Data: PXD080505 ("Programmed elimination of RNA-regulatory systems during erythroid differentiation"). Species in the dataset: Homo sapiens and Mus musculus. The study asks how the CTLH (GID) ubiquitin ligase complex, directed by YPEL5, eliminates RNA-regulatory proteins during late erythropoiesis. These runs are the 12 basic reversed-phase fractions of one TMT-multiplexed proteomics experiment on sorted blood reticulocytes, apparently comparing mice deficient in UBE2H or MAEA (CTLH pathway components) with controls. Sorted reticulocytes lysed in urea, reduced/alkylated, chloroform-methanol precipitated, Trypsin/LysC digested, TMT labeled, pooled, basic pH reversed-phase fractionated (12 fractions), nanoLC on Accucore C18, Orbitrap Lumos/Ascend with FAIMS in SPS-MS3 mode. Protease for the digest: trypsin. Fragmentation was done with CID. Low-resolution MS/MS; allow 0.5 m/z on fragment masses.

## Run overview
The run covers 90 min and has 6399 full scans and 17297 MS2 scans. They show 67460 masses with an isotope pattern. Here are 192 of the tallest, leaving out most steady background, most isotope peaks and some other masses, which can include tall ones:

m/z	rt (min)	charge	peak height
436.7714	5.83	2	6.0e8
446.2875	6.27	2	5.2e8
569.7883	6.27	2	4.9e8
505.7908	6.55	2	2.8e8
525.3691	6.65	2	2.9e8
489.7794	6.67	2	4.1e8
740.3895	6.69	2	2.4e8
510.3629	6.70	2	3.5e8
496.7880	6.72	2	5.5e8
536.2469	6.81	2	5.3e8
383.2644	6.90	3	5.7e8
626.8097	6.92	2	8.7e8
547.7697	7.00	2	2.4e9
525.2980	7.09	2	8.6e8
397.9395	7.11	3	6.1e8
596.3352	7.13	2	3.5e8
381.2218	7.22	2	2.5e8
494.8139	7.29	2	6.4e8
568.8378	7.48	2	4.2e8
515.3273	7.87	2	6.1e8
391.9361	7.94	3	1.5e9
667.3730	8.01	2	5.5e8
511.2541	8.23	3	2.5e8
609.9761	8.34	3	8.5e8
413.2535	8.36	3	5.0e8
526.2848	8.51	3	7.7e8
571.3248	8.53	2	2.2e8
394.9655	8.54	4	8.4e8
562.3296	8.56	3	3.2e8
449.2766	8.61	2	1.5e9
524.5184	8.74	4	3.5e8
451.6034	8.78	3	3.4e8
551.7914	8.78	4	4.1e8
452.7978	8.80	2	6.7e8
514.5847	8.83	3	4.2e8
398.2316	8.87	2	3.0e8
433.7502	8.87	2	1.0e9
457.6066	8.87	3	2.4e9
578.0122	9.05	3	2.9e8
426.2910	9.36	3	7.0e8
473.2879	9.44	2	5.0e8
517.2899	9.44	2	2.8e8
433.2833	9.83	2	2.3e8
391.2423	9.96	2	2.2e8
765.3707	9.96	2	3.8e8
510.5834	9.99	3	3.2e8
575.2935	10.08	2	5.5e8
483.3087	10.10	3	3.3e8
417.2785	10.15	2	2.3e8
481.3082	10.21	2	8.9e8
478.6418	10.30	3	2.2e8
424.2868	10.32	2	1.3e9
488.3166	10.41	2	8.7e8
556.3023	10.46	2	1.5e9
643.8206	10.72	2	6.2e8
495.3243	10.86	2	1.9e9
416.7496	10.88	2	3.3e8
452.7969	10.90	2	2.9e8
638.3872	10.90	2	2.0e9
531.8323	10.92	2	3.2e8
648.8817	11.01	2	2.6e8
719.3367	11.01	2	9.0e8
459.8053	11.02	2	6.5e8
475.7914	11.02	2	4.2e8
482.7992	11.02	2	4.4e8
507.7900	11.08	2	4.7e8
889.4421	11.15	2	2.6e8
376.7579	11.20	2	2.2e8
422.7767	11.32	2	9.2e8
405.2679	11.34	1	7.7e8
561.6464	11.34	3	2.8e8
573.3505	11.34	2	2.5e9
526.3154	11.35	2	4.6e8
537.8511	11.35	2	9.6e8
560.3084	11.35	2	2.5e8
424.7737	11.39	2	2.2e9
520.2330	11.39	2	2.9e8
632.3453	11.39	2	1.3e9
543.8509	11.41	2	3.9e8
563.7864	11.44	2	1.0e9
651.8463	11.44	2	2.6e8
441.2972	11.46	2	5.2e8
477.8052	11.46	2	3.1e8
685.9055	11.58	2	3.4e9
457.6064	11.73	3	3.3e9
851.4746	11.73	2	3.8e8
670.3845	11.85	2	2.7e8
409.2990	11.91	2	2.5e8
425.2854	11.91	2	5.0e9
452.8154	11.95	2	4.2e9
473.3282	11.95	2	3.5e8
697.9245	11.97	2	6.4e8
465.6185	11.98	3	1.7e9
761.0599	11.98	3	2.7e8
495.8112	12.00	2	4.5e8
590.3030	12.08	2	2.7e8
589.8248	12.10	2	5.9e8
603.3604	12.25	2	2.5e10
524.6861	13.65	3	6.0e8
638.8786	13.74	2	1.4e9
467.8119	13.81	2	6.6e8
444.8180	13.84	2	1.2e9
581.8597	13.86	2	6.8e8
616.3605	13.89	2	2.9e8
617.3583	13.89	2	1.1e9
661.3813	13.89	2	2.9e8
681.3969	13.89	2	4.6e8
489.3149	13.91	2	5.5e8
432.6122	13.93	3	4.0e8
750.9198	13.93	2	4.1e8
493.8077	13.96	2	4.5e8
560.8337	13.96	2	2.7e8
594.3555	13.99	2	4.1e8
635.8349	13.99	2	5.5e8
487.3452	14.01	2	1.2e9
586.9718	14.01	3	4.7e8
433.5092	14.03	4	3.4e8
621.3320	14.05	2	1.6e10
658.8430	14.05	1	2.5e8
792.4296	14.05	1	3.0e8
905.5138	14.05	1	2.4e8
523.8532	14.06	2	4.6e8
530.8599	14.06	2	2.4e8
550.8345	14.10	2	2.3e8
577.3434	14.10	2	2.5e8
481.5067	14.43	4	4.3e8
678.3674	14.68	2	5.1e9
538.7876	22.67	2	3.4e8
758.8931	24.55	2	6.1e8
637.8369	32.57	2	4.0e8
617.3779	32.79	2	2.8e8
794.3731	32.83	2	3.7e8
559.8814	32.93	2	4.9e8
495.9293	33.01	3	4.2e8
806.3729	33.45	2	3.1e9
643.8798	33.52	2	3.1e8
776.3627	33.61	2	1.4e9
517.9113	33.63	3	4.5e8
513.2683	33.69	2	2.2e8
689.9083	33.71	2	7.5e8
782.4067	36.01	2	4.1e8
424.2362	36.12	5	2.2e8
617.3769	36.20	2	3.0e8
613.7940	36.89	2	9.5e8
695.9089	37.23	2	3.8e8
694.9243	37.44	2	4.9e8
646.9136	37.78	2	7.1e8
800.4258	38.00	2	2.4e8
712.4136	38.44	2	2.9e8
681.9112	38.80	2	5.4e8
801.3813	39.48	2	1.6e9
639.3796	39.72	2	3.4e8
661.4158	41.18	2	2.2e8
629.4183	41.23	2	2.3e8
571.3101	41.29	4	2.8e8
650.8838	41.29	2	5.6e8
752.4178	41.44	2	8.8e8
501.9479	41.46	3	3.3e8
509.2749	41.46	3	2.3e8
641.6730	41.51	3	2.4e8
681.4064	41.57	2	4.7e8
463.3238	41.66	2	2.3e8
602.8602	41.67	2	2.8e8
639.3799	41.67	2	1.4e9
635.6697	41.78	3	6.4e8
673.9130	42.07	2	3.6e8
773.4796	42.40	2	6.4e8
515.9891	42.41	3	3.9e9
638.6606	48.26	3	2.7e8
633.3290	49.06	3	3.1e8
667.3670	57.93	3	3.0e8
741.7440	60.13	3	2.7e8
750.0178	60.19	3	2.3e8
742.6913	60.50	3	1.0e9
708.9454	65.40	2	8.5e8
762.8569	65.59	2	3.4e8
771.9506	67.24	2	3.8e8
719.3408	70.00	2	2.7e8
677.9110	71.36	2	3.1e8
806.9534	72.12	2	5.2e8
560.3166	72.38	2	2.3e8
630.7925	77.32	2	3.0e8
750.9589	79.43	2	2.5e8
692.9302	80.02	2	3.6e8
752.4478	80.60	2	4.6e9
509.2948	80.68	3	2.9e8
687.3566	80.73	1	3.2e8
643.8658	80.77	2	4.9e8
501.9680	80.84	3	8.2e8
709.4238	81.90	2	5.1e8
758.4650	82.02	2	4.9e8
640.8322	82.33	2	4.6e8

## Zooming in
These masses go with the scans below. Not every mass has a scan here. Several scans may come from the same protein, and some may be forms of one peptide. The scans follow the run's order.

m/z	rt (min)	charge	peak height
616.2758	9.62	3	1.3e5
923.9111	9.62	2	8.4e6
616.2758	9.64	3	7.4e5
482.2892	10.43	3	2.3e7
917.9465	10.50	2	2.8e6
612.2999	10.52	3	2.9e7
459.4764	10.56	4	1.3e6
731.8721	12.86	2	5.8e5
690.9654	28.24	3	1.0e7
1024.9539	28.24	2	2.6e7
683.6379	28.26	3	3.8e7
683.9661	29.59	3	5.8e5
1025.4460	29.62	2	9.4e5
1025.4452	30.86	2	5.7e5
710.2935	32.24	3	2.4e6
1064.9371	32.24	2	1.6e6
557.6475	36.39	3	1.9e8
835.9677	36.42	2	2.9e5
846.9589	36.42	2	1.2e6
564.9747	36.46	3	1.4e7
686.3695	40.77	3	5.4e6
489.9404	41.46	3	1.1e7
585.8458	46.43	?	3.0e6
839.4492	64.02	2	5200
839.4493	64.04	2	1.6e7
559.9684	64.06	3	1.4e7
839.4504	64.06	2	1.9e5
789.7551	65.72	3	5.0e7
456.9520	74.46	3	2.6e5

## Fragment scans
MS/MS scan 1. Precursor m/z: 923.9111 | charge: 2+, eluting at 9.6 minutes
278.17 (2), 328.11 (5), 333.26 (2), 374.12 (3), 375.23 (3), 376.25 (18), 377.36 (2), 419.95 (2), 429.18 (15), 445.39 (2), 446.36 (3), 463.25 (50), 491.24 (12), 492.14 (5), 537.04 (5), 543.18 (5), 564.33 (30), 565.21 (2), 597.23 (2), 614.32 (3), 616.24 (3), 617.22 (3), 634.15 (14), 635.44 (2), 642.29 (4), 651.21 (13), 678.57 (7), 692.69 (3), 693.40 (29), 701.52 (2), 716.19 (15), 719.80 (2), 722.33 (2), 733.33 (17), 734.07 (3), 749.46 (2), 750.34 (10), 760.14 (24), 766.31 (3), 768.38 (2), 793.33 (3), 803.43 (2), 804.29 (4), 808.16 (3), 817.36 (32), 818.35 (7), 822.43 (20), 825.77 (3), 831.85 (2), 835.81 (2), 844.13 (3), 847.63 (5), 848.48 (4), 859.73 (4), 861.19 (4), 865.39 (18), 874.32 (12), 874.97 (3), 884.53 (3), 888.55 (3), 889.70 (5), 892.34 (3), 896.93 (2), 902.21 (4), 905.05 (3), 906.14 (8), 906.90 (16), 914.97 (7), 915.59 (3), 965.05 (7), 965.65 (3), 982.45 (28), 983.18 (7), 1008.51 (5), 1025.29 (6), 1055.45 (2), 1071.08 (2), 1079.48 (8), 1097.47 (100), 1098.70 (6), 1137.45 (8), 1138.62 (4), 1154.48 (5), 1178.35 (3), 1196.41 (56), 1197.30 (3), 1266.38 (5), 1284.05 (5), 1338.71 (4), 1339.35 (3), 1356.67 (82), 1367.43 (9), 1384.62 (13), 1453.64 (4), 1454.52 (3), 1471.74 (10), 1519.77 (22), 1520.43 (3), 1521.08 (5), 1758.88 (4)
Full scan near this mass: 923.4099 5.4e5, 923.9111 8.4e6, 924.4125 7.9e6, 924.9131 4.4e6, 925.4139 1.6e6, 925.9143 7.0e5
What it could be:
  VNNYC(cam)VDC(cam)EETSK(tmt): firm
Source protein: Spectrin beta chain, erythrocytic (Sptb, P15508)
Explained peaks: 328.11 is b3; 376.25 is y1; 377.36 is y1 isotope; 445.39 is y2-H2O; 446.36 is y2-NH3; 463.25 is y2; 491.24 is b4; 492.14 is b4 isotope; 564.33 is y3; 565.21 is y3 isotope; 634.15 is b5-NH3; 651.21 is b5; 693.40 is y4; 722.33 is a6; 733.33 is b6-NH3; 750.34 is b6; 760.14 is y10 2+; 817.36 is y11 2+; 822.43 is y5; 865.39 is b7; 874.32 is y12 2+; 914.97 is parent-H2O 2+; 982.45 is y6; 1025.29 is b8; 1079.48 is y7-H2O; 1097.47 is y7; 1137.45 is b9-NH3; 1138.62 is b9-NH3 isotope; 1154.48 is b9; 1196.41 is y8; 1197.30 is y8 isotope; 1266.38 is b10-NH3; 1356.67 is y9; 1367.43 is b11-NH3; 1384.62 is b11; 1471.74 is b12; 1519.77 is y10

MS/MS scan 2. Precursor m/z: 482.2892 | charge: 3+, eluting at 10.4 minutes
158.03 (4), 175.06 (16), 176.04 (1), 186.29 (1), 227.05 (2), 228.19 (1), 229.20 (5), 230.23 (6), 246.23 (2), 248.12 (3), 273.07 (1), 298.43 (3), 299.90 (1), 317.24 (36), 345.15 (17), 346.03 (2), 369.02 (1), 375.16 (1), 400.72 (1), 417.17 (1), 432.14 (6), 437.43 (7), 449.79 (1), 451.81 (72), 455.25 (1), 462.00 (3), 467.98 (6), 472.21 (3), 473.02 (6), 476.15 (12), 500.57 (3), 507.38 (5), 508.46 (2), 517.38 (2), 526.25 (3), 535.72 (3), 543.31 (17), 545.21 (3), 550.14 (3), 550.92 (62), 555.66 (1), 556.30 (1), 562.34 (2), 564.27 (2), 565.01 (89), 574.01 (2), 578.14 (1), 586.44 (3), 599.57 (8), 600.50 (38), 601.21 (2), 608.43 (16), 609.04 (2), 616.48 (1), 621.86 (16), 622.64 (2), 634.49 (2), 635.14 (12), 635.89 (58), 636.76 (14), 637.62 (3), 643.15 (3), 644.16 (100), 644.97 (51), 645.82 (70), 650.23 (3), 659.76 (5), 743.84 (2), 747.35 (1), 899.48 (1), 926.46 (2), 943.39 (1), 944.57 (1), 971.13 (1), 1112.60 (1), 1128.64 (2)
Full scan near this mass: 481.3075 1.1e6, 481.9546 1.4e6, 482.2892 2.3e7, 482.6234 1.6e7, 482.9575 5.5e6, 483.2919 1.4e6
What it could be:
  (tmt)-N(deam)SLK(tmt)PEAAR: firm
Source protein: Thimet oligopeptidase (Thop1, Q8C1A5)
Explained peaks: 158.03 is y1-NH3; 175.06 is y1; 317.24 is y3; 345.15 is b1; 432.14 is b2; 451.81 is b4 2+; 476.15 is parent-H2O 3+; 500.57 is b5 2+; 507.38 is y7 2+; 526.25 is y5-NH3; 543.31 is y5; 545.21 is b3; 550.92 is y8 2+; 565.01 is b6 2+; 600.50 is b7 2+; 635.89 is b8 2+; 1128.64 is b6

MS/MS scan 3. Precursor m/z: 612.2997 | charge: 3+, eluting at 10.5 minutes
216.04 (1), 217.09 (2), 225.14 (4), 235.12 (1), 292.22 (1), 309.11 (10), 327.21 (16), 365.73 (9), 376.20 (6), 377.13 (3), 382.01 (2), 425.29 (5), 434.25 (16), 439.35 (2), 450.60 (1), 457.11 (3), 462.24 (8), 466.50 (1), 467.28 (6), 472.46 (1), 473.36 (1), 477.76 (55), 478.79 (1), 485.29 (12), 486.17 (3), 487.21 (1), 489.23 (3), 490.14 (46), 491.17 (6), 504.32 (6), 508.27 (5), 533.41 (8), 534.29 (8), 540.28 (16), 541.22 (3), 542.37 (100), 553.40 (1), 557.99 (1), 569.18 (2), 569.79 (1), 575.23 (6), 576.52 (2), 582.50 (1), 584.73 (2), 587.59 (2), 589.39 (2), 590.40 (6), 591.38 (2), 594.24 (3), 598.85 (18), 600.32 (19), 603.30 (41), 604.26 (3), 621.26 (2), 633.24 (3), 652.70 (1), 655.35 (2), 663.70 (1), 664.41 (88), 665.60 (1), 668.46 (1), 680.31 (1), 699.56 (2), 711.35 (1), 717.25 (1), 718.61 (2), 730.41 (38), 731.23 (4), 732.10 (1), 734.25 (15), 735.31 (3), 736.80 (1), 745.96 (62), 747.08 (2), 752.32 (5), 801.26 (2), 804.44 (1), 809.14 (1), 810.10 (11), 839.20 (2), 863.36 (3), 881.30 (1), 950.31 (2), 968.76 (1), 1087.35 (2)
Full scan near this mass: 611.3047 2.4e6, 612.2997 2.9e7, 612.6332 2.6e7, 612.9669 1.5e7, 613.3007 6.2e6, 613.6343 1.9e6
What it could be:
  ESQYLMESHPEQK(tmt): firm
Source protein: Spectrin beta chain, erythrocytic (Sptb, P15508)
Explained peaks: 327.21 is b3-H2O; 365.73 is y4 2+; 376.20 is y1; 434.25 is y5 2+; 477.76 is y6 2+; 490.14 is b4-H2O; 504.32 is y2; 508.27 is b4; 533.41 is y7-H2O 2+; 540.28 is y11 3+; 542.37 is y7 2+; 598.85 is y8-H2O 2+; 603.30 is b5-H2O; 621.26 is b5; 633.24 is y3; 664.41 is y9 2+; 730.41 is y4; 731.23 is y4 isotope; 734.25 is b6-H2O; 745.96 is y10 2+; 752.32 is b6; 810.10 is y11 2+; 863.36 is b7-H2O; 950.31 is b8-H2O; 1087.35 is b9-H2O

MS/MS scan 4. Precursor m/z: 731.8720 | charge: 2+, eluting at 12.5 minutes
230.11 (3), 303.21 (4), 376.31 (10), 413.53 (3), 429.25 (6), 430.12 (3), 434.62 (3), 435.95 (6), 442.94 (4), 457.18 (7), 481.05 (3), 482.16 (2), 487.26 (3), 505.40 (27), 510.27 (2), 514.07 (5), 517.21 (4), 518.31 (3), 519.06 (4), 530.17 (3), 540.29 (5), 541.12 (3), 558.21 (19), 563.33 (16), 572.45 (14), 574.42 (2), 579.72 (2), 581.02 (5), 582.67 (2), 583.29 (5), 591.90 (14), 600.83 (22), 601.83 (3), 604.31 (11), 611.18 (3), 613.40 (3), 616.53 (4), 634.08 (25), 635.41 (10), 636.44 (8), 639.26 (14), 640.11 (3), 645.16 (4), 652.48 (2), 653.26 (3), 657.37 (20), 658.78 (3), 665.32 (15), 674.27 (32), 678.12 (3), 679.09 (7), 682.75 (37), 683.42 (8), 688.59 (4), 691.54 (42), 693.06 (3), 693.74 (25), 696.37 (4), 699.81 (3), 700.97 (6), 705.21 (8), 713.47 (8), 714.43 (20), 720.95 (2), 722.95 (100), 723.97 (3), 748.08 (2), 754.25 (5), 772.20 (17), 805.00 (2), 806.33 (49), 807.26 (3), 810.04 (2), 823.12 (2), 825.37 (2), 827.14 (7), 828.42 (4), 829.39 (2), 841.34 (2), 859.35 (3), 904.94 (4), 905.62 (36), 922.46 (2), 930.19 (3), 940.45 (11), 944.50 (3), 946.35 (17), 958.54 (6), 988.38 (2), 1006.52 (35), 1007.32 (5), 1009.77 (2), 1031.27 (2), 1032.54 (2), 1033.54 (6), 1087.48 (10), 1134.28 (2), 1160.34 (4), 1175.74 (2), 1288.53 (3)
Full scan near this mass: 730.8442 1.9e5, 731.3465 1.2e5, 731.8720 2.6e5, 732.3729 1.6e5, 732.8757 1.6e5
What it could be:
  DFGHTVDSVEK(tmt): firm
Source protein: Spectrin beta chain, erythrocytic (Sptb, P15508)
Explained peaks: 376.31 is y1; 429.25 is a4; 457.18 is b4; 505.40 is y2; 540.29 is b5-H2O; 558.21 is b5; 563.33 is y8-H2O 2+; 572.45 is y8 2+; 591.90 is y9-H2O 2+; 600.83 is y9 2+; 604.31 is y3; 639.26 is b6-H2O; 640.11 is b6-H2O isotope; 657.37 is b6; 665.32 is y10-H2O 2+; 674.27 is y10 2+; 691.54 is y4; 722.95 is parent-H2O 2+; 754.25 is b7-H2O; 772.20 is b7; 806.33 is y5; 807.26 is y5 isotope; 841.34 is b8-H2O; 859.35 is b8; 905.62 is y6; 940.45 is b9-H2O; 958.54 is b9; 1006.52 is y7; 1087.48 is b10

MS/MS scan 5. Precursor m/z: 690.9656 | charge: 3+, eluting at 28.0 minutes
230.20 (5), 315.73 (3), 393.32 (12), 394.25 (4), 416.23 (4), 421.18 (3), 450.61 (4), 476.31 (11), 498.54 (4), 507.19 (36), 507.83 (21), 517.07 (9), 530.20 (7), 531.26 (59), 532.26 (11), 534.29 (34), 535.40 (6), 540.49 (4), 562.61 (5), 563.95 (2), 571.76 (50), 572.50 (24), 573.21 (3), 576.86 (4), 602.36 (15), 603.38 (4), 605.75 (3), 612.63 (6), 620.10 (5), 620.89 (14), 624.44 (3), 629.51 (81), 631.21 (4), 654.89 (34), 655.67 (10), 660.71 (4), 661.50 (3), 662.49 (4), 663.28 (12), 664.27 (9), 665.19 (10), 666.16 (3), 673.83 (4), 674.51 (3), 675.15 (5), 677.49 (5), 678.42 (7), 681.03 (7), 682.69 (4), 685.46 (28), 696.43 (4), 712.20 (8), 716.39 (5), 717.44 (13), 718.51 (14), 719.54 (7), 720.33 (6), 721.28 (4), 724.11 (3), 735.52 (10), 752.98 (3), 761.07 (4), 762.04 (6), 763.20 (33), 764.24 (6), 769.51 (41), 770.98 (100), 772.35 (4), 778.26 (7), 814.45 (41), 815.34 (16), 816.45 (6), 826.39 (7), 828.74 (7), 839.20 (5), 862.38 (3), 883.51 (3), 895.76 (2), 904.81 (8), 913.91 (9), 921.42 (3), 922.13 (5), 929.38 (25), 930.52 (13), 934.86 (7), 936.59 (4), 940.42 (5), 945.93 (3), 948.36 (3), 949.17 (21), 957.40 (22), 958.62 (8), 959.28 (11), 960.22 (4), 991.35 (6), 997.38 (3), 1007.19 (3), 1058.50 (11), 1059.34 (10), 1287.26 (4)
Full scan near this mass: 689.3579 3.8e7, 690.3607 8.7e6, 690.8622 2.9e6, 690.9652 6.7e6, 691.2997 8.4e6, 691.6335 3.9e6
What it could be:
  (tmt)-WDAPDDELDNDNSSAR, carrying a sodium ion in place of a proton (+21.982 Da) at an undetermined site: good
Source protein: Spectrin beta chain, erythrocytic (Sptb, P15508)
Explained peaks: 416.23 is b1; 507.19 is y9 2+; 531.26 is b2; 532.26 is b2 isotope; 534.29 is y5; 535.40 is y5 isotope; 571.76 is y10 2+; 602.36 is b3; 603.38 is b3 isotope; 629.51 is y11 2+; 654.89 is b9 2+; 712.20 is b10 2+; 735.52 is y13 2+; 763.20 is y7; 764.24 is y7 isotope; 769.51 is b11 2+; 770.98 is y14 2+; 814.45 is b5; 815.34 is b5 isotope; 826.39 is b12 2+; 929.38 is b6; 930.52 is b6 isotope; 949.17 is b15 2+; 1058.50 is b7

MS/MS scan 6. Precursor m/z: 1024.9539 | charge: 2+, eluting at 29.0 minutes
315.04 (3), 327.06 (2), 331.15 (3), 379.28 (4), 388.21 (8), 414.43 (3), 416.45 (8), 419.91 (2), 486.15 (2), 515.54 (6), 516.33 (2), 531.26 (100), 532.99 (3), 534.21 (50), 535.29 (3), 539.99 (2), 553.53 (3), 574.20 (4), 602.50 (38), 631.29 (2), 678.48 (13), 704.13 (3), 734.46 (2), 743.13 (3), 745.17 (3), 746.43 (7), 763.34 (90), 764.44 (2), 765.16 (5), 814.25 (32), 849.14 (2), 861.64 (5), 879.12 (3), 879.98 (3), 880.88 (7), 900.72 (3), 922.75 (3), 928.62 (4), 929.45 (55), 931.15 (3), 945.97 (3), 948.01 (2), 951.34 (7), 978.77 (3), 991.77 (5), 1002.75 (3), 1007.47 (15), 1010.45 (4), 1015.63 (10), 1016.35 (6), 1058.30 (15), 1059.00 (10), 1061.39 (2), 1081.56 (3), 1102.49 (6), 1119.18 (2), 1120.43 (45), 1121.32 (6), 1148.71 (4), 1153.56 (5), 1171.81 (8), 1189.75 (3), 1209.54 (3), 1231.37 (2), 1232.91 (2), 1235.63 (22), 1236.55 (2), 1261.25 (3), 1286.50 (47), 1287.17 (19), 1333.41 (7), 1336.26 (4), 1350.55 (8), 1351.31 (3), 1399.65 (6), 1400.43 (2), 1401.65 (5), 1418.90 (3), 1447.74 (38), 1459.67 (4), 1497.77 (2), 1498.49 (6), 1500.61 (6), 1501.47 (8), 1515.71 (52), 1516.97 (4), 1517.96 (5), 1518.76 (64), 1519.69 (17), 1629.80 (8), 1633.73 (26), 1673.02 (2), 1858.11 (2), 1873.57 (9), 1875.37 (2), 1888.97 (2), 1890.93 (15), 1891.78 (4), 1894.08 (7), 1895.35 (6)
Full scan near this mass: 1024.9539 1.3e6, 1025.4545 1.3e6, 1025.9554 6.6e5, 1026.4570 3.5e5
Relative to scan 5, the neutral mass is about 21.98 Da lighter. The peaks in common include that scan's b1, b2, b3, b5, b6, b7, y5 and y7.
What it could be:
  (tmt)-WDAPDDELDNDNSSAR: firm
Source protein: Spectrin beta chain, erythrocytic (Sptb, P15508)
Explained peaks: 388.21 is a1; 416.45 is b1; 531.26 is b2; 534.21 is y5; 535.29 is y5 isotope; 574.20 is a3; 602.50 is b3; 631.29 is y6-H2O; 763.34 is y7; 764.44 is y7 isotope; 814.25 is b5; 929.45 is b6; 1015.63 is parent-H2O 2+; 1058.30 is b7; 1102.49 is y10-H2O; 1120.43 is y10; 1121.32 is y10 isotope; 1153.56 is b8-H2O; 1235.63 is y11; 1236.55 is y11 isotope; 1286.50 is b9; 1350.55 is y12; 1447.74 is y13; 1497.77 is b11-H2O; 1500.61 is y14-H2O; 1515.71 is b11; 1518.76 is y14; 1519.69 is y14 isotope; 1629.80 is b12; 1633.73 is y15

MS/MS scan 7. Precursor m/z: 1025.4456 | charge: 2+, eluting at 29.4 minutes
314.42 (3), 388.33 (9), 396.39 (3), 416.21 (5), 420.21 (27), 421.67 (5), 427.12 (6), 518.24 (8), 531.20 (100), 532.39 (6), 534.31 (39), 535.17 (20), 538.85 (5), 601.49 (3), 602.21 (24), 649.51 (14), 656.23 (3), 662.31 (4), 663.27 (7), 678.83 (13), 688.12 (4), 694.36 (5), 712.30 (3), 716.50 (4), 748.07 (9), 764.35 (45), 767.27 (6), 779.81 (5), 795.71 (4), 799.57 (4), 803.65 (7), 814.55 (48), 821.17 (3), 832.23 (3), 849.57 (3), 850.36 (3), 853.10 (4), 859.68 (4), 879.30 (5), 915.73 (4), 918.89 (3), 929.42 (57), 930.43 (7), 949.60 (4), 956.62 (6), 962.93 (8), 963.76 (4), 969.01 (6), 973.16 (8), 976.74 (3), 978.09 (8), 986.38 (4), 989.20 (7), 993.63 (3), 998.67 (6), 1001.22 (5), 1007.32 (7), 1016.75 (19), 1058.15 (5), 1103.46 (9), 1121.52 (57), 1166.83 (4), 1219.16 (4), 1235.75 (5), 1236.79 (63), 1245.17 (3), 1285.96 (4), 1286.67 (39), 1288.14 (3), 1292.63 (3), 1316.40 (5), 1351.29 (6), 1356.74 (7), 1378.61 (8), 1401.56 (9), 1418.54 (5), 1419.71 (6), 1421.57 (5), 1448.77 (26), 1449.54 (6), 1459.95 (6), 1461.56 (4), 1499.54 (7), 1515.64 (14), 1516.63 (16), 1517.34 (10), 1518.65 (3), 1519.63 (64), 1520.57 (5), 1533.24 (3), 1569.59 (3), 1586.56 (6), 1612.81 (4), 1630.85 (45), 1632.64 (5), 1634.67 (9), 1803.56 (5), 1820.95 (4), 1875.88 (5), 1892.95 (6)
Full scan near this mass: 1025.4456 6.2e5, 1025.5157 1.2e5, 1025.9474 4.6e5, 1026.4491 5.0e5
Compared with scan 6, this peptide measures about 0.98 Da heavier. Recurring here: that scan's b1, b2, b3, b5, b6, b9 and y5.
What it could be:
  (tmt)-WDAPDDELDN(deam)DNSSAR: good
  (tmt)-WDAPDDELDNDN(deam)SSAR: speculative
The peaks do not settle the modification site.
Source protein: Spectrin beta chain, erythrocytic (Sptb, P15508)
Explained peaks for the leading candidate: 388.33 is a1; 416.21 is b1; 420.21 is y4; 531.20 is b2; 532.39 is b2 isotope; 534.31 is y5; 602.21 is b3; 649.51 is y6; 764.35 is y7; 814.55 is b5; 879.30 is y8; 929.42 is b6; 930.43 is b6 isotope; 1016.75 is parent-H2O 2+; 1103.46 is y10-H2O; 1121.52 is y10; 1236.79 is y11; 1286.67 is b9; 1401.56 is b10; 1448.77 is y13; 1499.54 is b11-NH3; 1516.63 is b11; 1519.63 is y14; 1520.57 is y14 isotope; 1612.81 is b12-H2O; 1630.85 is b12; 1634.67 is y15; 1875.88 is b15

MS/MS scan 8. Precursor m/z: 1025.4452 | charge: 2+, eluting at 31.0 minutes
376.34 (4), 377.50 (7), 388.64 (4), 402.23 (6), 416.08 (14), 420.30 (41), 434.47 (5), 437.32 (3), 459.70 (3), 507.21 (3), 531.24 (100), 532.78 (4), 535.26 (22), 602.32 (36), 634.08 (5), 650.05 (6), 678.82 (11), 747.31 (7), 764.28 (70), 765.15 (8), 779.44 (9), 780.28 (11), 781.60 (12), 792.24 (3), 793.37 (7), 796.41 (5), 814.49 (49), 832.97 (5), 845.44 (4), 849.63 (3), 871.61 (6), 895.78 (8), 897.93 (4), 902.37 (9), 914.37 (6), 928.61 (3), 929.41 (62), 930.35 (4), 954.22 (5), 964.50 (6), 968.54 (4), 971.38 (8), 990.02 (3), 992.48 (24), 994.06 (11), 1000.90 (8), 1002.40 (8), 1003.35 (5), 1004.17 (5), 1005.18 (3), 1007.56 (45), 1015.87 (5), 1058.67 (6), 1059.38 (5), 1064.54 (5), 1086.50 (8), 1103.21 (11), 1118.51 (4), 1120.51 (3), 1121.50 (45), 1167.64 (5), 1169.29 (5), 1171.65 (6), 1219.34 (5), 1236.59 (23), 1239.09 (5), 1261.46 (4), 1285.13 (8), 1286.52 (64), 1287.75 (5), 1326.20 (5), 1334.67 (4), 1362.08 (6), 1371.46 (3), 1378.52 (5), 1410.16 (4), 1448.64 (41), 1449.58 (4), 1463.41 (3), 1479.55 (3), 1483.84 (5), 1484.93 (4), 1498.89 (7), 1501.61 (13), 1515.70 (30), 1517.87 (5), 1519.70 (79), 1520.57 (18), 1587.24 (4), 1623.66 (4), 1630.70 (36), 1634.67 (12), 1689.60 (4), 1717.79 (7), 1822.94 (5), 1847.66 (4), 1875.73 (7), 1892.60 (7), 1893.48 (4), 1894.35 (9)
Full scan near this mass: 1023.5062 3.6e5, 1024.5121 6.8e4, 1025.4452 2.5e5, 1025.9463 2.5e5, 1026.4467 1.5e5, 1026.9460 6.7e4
Same precursor as scan 7, but 2 min later. A modification may sit on another residue here, which would move the fragments between the two sites. Recurring here: scan 7's b15, y4, y7, y10, y11, y13, y14 and y15.
What it could be:
  (tmt)-WDAPDDELDNDN(deam)SSAR: firm
Source protein: Spectrin beta chain, erythrocytic (Sptb, P15508)
Explained peaks: 402.23 is y4-H2O; 416.08 is b1; 420.30 is y4; 531.24 is b2; 535.26 is y5; 602.32 is b3; 747.31 is y7-NH3; 764.28 is y7; 765.15 is y7 isotope; 796.41 is b5-H2O; 814.49 is b5; 929.41 is b6; 930.35 is b6 isotope; 992.48 is y9; 1121.50 is y10; 1171.65 is b8; 1236.59 is y11; 1286.52 is b9; 1448.64 is y13; 1449.58 is y13 isotope; 1501.61 is y14-H2O; 1515.70 is b11; 1519.70 is y14; 1520.57 is y14 isotope; 1630.70 is b12; 1634.67 is y15; 1717.79 is b13; 1875.73 is b15

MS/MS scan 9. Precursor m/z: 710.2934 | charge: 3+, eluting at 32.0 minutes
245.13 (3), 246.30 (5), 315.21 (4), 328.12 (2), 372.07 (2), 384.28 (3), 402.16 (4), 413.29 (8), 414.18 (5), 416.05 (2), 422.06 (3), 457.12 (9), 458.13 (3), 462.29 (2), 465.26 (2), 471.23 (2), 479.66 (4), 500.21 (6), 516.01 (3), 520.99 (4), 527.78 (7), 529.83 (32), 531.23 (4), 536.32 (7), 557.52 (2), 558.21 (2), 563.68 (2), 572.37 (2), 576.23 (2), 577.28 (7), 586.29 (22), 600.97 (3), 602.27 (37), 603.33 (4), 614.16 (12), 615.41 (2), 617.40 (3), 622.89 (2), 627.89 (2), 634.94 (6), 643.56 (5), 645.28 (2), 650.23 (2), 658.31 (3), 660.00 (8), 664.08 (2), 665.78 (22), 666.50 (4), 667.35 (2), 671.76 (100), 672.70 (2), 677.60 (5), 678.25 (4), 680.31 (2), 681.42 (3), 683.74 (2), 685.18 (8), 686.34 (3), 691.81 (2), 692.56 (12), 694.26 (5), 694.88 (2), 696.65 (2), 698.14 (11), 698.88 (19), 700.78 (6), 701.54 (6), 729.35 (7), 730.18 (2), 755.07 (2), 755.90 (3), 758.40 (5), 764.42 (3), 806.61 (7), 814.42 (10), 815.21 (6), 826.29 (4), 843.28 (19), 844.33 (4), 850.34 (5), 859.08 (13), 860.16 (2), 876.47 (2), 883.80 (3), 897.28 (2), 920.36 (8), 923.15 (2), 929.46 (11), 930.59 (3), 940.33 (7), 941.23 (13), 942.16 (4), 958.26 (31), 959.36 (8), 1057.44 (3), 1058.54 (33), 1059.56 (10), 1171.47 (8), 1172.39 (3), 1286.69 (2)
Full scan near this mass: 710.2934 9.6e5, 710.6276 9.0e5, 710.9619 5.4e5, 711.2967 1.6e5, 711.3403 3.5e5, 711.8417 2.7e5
Against scan 6, this peptide measures about 79.97 Da heavier. Recurring here: that scan's b2, b3, b5, b6, b7 and b9. Shifted by that mass: scan 6's y5 to 614.16, y7 to 843.28.
What it could be:
  (tmt)-WDAPDDELDNDNSS(ph)AR: good
  (tmt)-WDAPDDELDNDNS(ph)SAR: speculative
The peaks do not settle the modification site.
Source protein: Spectrin beta chain, erythrocytic (Sptb, P15508)
Explained peaks for the leading candidate: 315.21 is y3-H3PO4; 402.16 is y4-H3PO4; 479.66 is y8 2+; 500.21 is y4; 529.83 is b7 2+; 531.23 is b2; 536.32 is y9 2+; 586.29 is b8 2+; 602.27 is b3; 603.33 is b3 isotope; 614.16 is y5; 658.31 is y11 2+; 729.35 is y6; 730.18 is y6 isotope; 764.42 is y13 2+; 814.42 is b5; 843.28 is y7; 844.33 is y7 isotope; 859.08 is b13 2+; 929.46 is b6; 930.59 is b6 isotope; 941.23 is y8-NH3; 942.16 is y8-NH3 isotope; 958.26 is y8; 959.36 is y8 isotope; 1058.54 is b7; 1059.56 is b7 isotope; 1171.47 is b8; 1172.39 is b8 isotope; 1286.69 is b9

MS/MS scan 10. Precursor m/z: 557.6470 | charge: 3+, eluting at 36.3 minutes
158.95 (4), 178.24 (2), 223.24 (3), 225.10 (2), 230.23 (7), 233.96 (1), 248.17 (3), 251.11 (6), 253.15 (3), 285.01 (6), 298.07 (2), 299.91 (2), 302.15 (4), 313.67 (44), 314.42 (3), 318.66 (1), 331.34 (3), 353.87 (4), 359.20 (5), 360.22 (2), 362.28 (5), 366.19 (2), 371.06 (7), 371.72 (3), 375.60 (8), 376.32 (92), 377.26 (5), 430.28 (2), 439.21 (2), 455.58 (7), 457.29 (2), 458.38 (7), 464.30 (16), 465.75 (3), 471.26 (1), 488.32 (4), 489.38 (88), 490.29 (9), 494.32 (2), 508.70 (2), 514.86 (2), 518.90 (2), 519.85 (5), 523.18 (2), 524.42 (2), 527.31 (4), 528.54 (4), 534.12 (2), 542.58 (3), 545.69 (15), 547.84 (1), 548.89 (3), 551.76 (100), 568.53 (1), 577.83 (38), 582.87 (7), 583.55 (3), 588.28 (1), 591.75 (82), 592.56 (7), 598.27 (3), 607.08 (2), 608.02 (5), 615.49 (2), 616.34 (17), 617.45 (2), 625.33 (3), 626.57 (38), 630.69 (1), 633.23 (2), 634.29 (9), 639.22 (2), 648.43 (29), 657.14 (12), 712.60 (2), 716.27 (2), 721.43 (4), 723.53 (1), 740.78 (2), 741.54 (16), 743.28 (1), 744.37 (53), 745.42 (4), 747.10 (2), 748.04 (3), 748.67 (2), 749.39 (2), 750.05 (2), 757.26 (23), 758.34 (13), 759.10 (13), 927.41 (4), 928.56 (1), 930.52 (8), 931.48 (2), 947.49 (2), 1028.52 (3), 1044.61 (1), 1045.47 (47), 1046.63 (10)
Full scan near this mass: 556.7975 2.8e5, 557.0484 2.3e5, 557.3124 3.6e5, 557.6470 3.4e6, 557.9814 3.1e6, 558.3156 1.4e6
What it could be:
  (tmt)-EVSAQWDHLK(tmt): firm
Source protein: Spectrin beta chain, erythrocytic (Sptb, P15508)
Explained peaks: 313.67 is y3 2+; 331.34 is a1; 359.20 is b1; 376.32 is y1; 377.26 is y1 isotope; 430.28 is a2; 458.38 is b2; 464.30 is y5 2+; 489.38 is y2; 490.29 is y2 isotope; 527.31 is b3-H2O; 551.76 is parent-H2O 3+; 591.75 is b8 2+; 616.34 is b4; 617.45 is b4 isotope; 626.57 is y3; 657.14 is y9 2+; 741.54 is y4; 744.37 is b5; 745.42 is b5 isotope; 927.41 is y5; 928.56 is y5 isotope; 930.52 is b6; 931.48 is b6 isotope; 1045.47 is b7; 1046.63 is b7 isotope

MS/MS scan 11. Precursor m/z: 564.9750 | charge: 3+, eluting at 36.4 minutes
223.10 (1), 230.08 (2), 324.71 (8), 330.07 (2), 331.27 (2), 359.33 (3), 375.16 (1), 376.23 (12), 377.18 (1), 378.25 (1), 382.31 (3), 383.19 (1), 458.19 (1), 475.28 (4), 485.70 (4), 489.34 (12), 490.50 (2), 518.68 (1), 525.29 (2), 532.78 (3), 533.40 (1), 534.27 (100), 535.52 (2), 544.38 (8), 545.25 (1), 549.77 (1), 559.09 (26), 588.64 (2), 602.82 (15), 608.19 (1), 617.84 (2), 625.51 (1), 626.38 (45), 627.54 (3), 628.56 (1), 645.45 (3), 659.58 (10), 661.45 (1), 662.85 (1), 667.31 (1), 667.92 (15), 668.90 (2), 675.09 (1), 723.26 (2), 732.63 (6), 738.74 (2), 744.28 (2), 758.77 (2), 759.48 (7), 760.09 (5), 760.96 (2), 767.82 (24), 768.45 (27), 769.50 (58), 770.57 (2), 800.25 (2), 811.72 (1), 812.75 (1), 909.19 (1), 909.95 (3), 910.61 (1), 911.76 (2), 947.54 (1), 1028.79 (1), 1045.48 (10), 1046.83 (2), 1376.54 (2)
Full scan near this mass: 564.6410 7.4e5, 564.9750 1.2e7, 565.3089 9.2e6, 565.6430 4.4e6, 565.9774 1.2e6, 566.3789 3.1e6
Relative to scan 10, this peptide measures about 21.98 Da heavier. The peaks in common include scan 10's y1, y2 and y3. Moved by the same mass, divided by the ion's charge: that scan's b8 2+ to 602.82, y5 2+ to 475.28, y9 2+ to 667.92.
What it could be:
  (tmt)-EVSAQWDHLK(tmt), carrying a sodium ion in place of a proton (+21.982 Da) at an undetermined site: good
Source protein: Spectrin beta chain, erythrocytic (Sptb, P15508)
Explained peaks: 376.23 is y1; 377.18 is y1 isotope; 382.31 is y4 2+; 475.28 is y5 2+; 489.34 is y2; 490.50 is y2 isotope; 525.29 is b7-H2O 2+; 534.27 is b7 2+; 559.09 is parent-H2O 3+; 602.82 is b8 2+; 626.38 is y3; 627.54 is y3 isotope; 659.58 is b9 2+; 667.92 is y9 2+

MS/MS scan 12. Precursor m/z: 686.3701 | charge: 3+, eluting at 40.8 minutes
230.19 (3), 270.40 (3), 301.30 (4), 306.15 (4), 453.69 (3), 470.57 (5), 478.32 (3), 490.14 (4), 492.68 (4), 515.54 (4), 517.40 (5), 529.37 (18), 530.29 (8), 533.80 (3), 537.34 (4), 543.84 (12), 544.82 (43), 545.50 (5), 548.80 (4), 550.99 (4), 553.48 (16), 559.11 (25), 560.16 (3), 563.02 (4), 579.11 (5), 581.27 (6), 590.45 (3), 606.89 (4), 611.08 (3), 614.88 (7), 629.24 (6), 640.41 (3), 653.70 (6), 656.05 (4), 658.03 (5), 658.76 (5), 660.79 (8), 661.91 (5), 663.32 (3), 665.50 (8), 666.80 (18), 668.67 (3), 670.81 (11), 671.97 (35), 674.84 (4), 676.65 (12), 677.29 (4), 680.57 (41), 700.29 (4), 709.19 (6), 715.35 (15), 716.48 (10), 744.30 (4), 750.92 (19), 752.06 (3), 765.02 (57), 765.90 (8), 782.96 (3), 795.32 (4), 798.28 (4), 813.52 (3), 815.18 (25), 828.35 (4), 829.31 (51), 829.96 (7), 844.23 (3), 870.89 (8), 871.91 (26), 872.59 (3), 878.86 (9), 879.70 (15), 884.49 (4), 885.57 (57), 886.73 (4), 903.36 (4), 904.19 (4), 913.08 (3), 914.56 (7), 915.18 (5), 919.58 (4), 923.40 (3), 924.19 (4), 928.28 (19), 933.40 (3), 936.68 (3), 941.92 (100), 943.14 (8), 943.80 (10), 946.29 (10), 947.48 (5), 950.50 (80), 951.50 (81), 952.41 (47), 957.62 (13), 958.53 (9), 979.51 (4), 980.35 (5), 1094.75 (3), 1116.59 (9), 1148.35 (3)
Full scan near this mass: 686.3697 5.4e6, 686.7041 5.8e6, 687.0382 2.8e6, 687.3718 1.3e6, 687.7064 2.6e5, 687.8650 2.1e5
What it could be: not identified

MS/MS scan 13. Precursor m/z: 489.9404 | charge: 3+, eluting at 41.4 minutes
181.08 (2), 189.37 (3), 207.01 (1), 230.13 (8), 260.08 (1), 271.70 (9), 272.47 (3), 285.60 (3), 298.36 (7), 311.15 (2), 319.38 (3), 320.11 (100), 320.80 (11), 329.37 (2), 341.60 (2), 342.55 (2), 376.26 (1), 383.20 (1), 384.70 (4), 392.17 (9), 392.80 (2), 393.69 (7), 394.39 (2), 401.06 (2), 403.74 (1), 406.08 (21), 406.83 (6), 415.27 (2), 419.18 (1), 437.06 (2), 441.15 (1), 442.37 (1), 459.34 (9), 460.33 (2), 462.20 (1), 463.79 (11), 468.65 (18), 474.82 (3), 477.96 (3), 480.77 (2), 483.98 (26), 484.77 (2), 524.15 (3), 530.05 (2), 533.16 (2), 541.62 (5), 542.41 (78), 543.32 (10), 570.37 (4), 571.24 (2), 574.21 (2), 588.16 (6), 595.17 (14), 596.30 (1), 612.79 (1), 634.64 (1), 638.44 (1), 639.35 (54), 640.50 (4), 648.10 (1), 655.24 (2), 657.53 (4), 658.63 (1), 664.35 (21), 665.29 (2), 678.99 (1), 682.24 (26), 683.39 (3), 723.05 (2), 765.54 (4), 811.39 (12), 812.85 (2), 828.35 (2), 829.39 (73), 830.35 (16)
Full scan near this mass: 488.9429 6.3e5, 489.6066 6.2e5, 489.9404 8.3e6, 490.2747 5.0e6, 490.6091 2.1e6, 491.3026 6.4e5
What it could be: no reliable match

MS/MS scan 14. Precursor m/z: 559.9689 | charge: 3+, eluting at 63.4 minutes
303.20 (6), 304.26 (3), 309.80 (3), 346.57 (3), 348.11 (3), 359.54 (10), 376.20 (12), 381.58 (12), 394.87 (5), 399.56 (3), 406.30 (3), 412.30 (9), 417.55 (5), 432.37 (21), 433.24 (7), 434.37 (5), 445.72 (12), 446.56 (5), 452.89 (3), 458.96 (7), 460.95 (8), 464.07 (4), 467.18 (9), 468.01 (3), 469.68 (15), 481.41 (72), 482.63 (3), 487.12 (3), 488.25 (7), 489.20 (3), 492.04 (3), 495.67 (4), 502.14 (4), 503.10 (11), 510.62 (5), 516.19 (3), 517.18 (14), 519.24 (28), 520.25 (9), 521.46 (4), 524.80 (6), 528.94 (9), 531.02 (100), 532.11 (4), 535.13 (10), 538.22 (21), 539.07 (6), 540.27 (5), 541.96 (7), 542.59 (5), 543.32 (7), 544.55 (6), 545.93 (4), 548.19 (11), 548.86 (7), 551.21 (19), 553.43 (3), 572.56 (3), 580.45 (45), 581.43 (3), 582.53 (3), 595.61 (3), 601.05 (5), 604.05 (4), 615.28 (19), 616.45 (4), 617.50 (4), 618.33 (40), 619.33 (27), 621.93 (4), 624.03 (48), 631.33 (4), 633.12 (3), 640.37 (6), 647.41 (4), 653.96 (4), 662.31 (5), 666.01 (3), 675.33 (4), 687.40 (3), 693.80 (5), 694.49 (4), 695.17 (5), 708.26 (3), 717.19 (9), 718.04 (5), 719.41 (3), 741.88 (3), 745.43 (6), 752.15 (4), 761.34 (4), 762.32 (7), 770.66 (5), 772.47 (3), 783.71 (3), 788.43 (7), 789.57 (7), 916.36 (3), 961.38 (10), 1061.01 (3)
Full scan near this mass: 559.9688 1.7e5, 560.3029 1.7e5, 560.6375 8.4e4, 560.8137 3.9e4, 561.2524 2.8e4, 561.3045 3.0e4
What it could be:
  (tmt)-WQAFQAVVSEQR: firm
Source protein: Spectrin beta chain, erythrocytic (Sptb, P15508)
Explained peaks: 303.20 is y2; 359.54 is y6 2+; 432.37 is y3; 433.24 is y3 isotope; 445.72 is b5 2+; 481.41 is b6 2+; 519.24 is y4; 520.25 is y4 isotope; 531.02 is b7 2+; 580.45 is b8 2+; 615.28 is b3; 616.45 is b3 isotope; 618.33 is y5; 624.03 is b9 2+; 717.19 is y6; 718.04 is y6 isotope; 762.32 is b4; 788.43 is y7; 916.36 is y8; 961.38 is b6

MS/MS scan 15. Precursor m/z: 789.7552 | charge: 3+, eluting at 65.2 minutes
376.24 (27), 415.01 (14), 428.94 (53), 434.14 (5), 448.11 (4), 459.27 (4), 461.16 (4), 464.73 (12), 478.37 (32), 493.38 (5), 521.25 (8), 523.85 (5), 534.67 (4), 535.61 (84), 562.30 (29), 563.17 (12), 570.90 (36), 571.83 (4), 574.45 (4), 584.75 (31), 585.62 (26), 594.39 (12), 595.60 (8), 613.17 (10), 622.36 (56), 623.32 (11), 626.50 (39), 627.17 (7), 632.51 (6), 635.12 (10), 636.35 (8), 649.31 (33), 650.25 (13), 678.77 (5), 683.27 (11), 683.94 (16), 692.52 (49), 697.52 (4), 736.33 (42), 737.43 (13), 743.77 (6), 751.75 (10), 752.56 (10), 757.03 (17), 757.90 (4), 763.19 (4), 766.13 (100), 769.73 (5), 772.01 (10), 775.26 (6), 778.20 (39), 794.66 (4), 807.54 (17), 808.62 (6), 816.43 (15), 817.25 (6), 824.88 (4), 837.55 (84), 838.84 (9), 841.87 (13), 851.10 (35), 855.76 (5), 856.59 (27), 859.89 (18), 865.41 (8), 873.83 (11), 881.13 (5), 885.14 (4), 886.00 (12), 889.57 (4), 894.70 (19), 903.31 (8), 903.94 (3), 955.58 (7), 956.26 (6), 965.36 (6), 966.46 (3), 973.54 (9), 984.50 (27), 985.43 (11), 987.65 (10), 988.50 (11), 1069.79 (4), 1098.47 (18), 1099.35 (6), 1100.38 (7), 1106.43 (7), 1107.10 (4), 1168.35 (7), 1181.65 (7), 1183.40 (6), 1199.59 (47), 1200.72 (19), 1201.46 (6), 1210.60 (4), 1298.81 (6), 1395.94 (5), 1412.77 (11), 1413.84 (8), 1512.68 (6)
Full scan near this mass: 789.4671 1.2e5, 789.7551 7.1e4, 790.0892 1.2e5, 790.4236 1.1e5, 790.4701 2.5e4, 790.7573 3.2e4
What it could be:
  (tmt)-TAGYPHVNVTNFTSSWK(tmt): firm
Source protein: Spectrin beta chain, erythrocytic (Sptb, P15508)
Explained peaks: 376.24 is y1; 428.94 is b6 2+; 459.27 is b3; 478.37 is b7 2+; 535.61 is b8 2+; 562.30 is y2; 563.17 is y2 isotope; 584.75 is b9 2+; 594.39 is a4; 622.36 is b4; 623.32 is b4 isotope; 626.50 is b10-H2O 2+; 635.12 is b10 2+; 649.31 is y3; 650.25 is y3 isotope; 692.52 is b11 2+; 736.33 is y4; 737.43 is y4 isotope; 766.13 is b12 2+; 807.54 is b13-H2O 2+; 824.88 is y12 2+; 837.55 is y5; 851.10 is b14-H2O 2+; 856.59 is b6; 859.89 is b14 2+; 873.83 is y13 2+; 894.70 is b15-H2O 2+; 903.31 is b15 2+; 955.58 is b7; 984.50 is y6; 985.43 is y6 isotope; 987.65 is b16-H2O 2+; 1098.47 is y7; 1099.35 is y7 isotope; 1199.59 is y8; 1200.72 is y8 isotope; 1298.81 is y9; 1412.77 is y10; 1413.84 is y10 isotope

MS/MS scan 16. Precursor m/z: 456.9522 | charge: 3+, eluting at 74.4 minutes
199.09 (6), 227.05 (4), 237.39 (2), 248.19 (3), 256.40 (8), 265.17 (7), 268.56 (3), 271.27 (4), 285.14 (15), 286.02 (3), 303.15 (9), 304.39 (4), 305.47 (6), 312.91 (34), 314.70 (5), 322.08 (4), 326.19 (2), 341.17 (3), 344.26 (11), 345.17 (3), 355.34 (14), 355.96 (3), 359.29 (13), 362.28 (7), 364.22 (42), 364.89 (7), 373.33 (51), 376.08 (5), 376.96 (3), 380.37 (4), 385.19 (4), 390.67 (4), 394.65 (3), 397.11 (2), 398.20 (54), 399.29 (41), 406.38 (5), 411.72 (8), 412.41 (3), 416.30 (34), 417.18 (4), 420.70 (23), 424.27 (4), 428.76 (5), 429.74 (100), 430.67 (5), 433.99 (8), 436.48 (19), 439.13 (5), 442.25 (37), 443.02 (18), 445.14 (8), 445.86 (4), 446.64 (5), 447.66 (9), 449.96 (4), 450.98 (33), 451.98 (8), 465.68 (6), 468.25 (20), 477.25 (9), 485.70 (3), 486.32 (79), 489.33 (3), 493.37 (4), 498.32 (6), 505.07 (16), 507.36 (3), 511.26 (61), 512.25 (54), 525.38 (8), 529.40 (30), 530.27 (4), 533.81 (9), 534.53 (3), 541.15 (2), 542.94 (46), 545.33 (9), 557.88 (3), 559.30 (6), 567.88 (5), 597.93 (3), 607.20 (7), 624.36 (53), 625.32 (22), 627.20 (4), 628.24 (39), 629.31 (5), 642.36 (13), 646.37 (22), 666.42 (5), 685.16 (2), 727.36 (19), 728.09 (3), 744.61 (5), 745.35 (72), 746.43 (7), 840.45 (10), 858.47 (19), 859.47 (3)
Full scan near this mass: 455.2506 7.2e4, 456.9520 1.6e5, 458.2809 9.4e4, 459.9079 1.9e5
What it could be: unidentified

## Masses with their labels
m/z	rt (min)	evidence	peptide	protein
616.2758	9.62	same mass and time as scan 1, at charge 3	VNNYC(cam)VDC(cam)EETSK(tmt)	Sptb
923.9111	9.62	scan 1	VNNYC(cam)VDC(cam)EETSK(tmt)	Sptb
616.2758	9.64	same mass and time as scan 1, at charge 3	VNNYC(cam)VDC(cam)EETSK(tmt)	Sptb
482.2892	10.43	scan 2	(tmt)-N(deam)SLK(tmt)PEAAR	Thop1
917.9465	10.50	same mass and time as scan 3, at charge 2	ESQYLMESHPEQK(tmt)	Sptb
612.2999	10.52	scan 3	ESQYLMESHPEQK(tmt)	Sptb
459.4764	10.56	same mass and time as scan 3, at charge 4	ESQYLMESHPEQK(tmt)	Sptb
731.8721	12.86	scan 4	DFGHTVDSVEK(tmt)	Sptb
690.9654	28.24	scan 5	(tmt)-WDAPDDELDNDNSSAR + a sodium ion in place of a proton (+21.982 Da) (site open)	Sptb
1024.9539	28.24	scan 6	(tmt)-WDAPDDELDNDNSSAR	Sptb
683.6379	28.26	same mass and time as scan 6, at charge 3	(tmt)-WDAPDDELDNDNSSAR	Sptb
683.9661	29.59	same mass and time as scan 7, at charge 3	(tmt)-WDAPDDELDN(deam)DNSSAR (site uncertain)	Sptb
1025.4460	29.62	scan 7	(tmt)-WDAPDDELDN(deam)DNSSAR (site uncertain)	Sptb
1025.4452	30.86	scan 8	(tmt)-WDAPDDELDNDN(deam)SSAR	Sptb
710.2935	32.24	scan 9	(tmt)-WDAPDDELDNDNSS(ph)AR (site uncertain)	Sptb
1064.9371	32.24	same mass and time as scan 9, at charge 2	(tmt)-WDAPDDELDNDNSS(ph)AR (site uncertain)	Sptb
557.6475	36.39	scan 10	(tmt)-EVSAQWDHLK(tmt)	Sptb
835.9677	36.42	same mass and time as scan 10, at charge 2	(tmt)-EVSAQWDHLK(tmt)	Sptb
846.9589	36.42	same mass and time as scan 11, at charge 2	(tmt)-EVSAQWDHLK(tmt) + a sodium ion in place of a proton (+21.982 Da) (site open)	Sptb
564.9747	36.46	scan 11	(tmt)-EVSAQWDHLK(tmt) + a sodium ion in place of a proton (+21.982 Da) (site open)	Sptb
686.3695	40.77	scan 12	no label	-
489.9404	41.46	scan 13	no label	-
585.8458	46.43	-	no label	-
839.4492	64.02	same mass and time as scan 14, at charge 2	(tmt)-WQAFQAVVSEQR	Sptb
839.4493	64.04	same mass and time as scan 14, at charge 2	(tmt)-WQAFQAVVSEQR	Sptb
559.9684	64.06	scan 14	(tmt)-WQAFQAVVSEQR	Sptb
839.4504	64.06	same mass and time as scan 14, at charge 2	(tmt)-WQAFQAVVSEQR	Sptb
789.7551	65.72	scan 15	(tmt)-TAGYPHVNVTNFTSSWK(tmt)	Sptb
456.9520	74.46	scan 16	no label	-

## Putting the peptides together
- Scans 1, 3, 4, 5, 6, 7, 8, 9, 10, 11, 14 and 15: 7 peptides of Spectrin beta chain, erythrocytic (Sptb, P15508). These scans cover residues 23-38, 187-203, 712-721, 928-939, 948-960, 1009-1021 and 2027-2037 of its 2128 residues.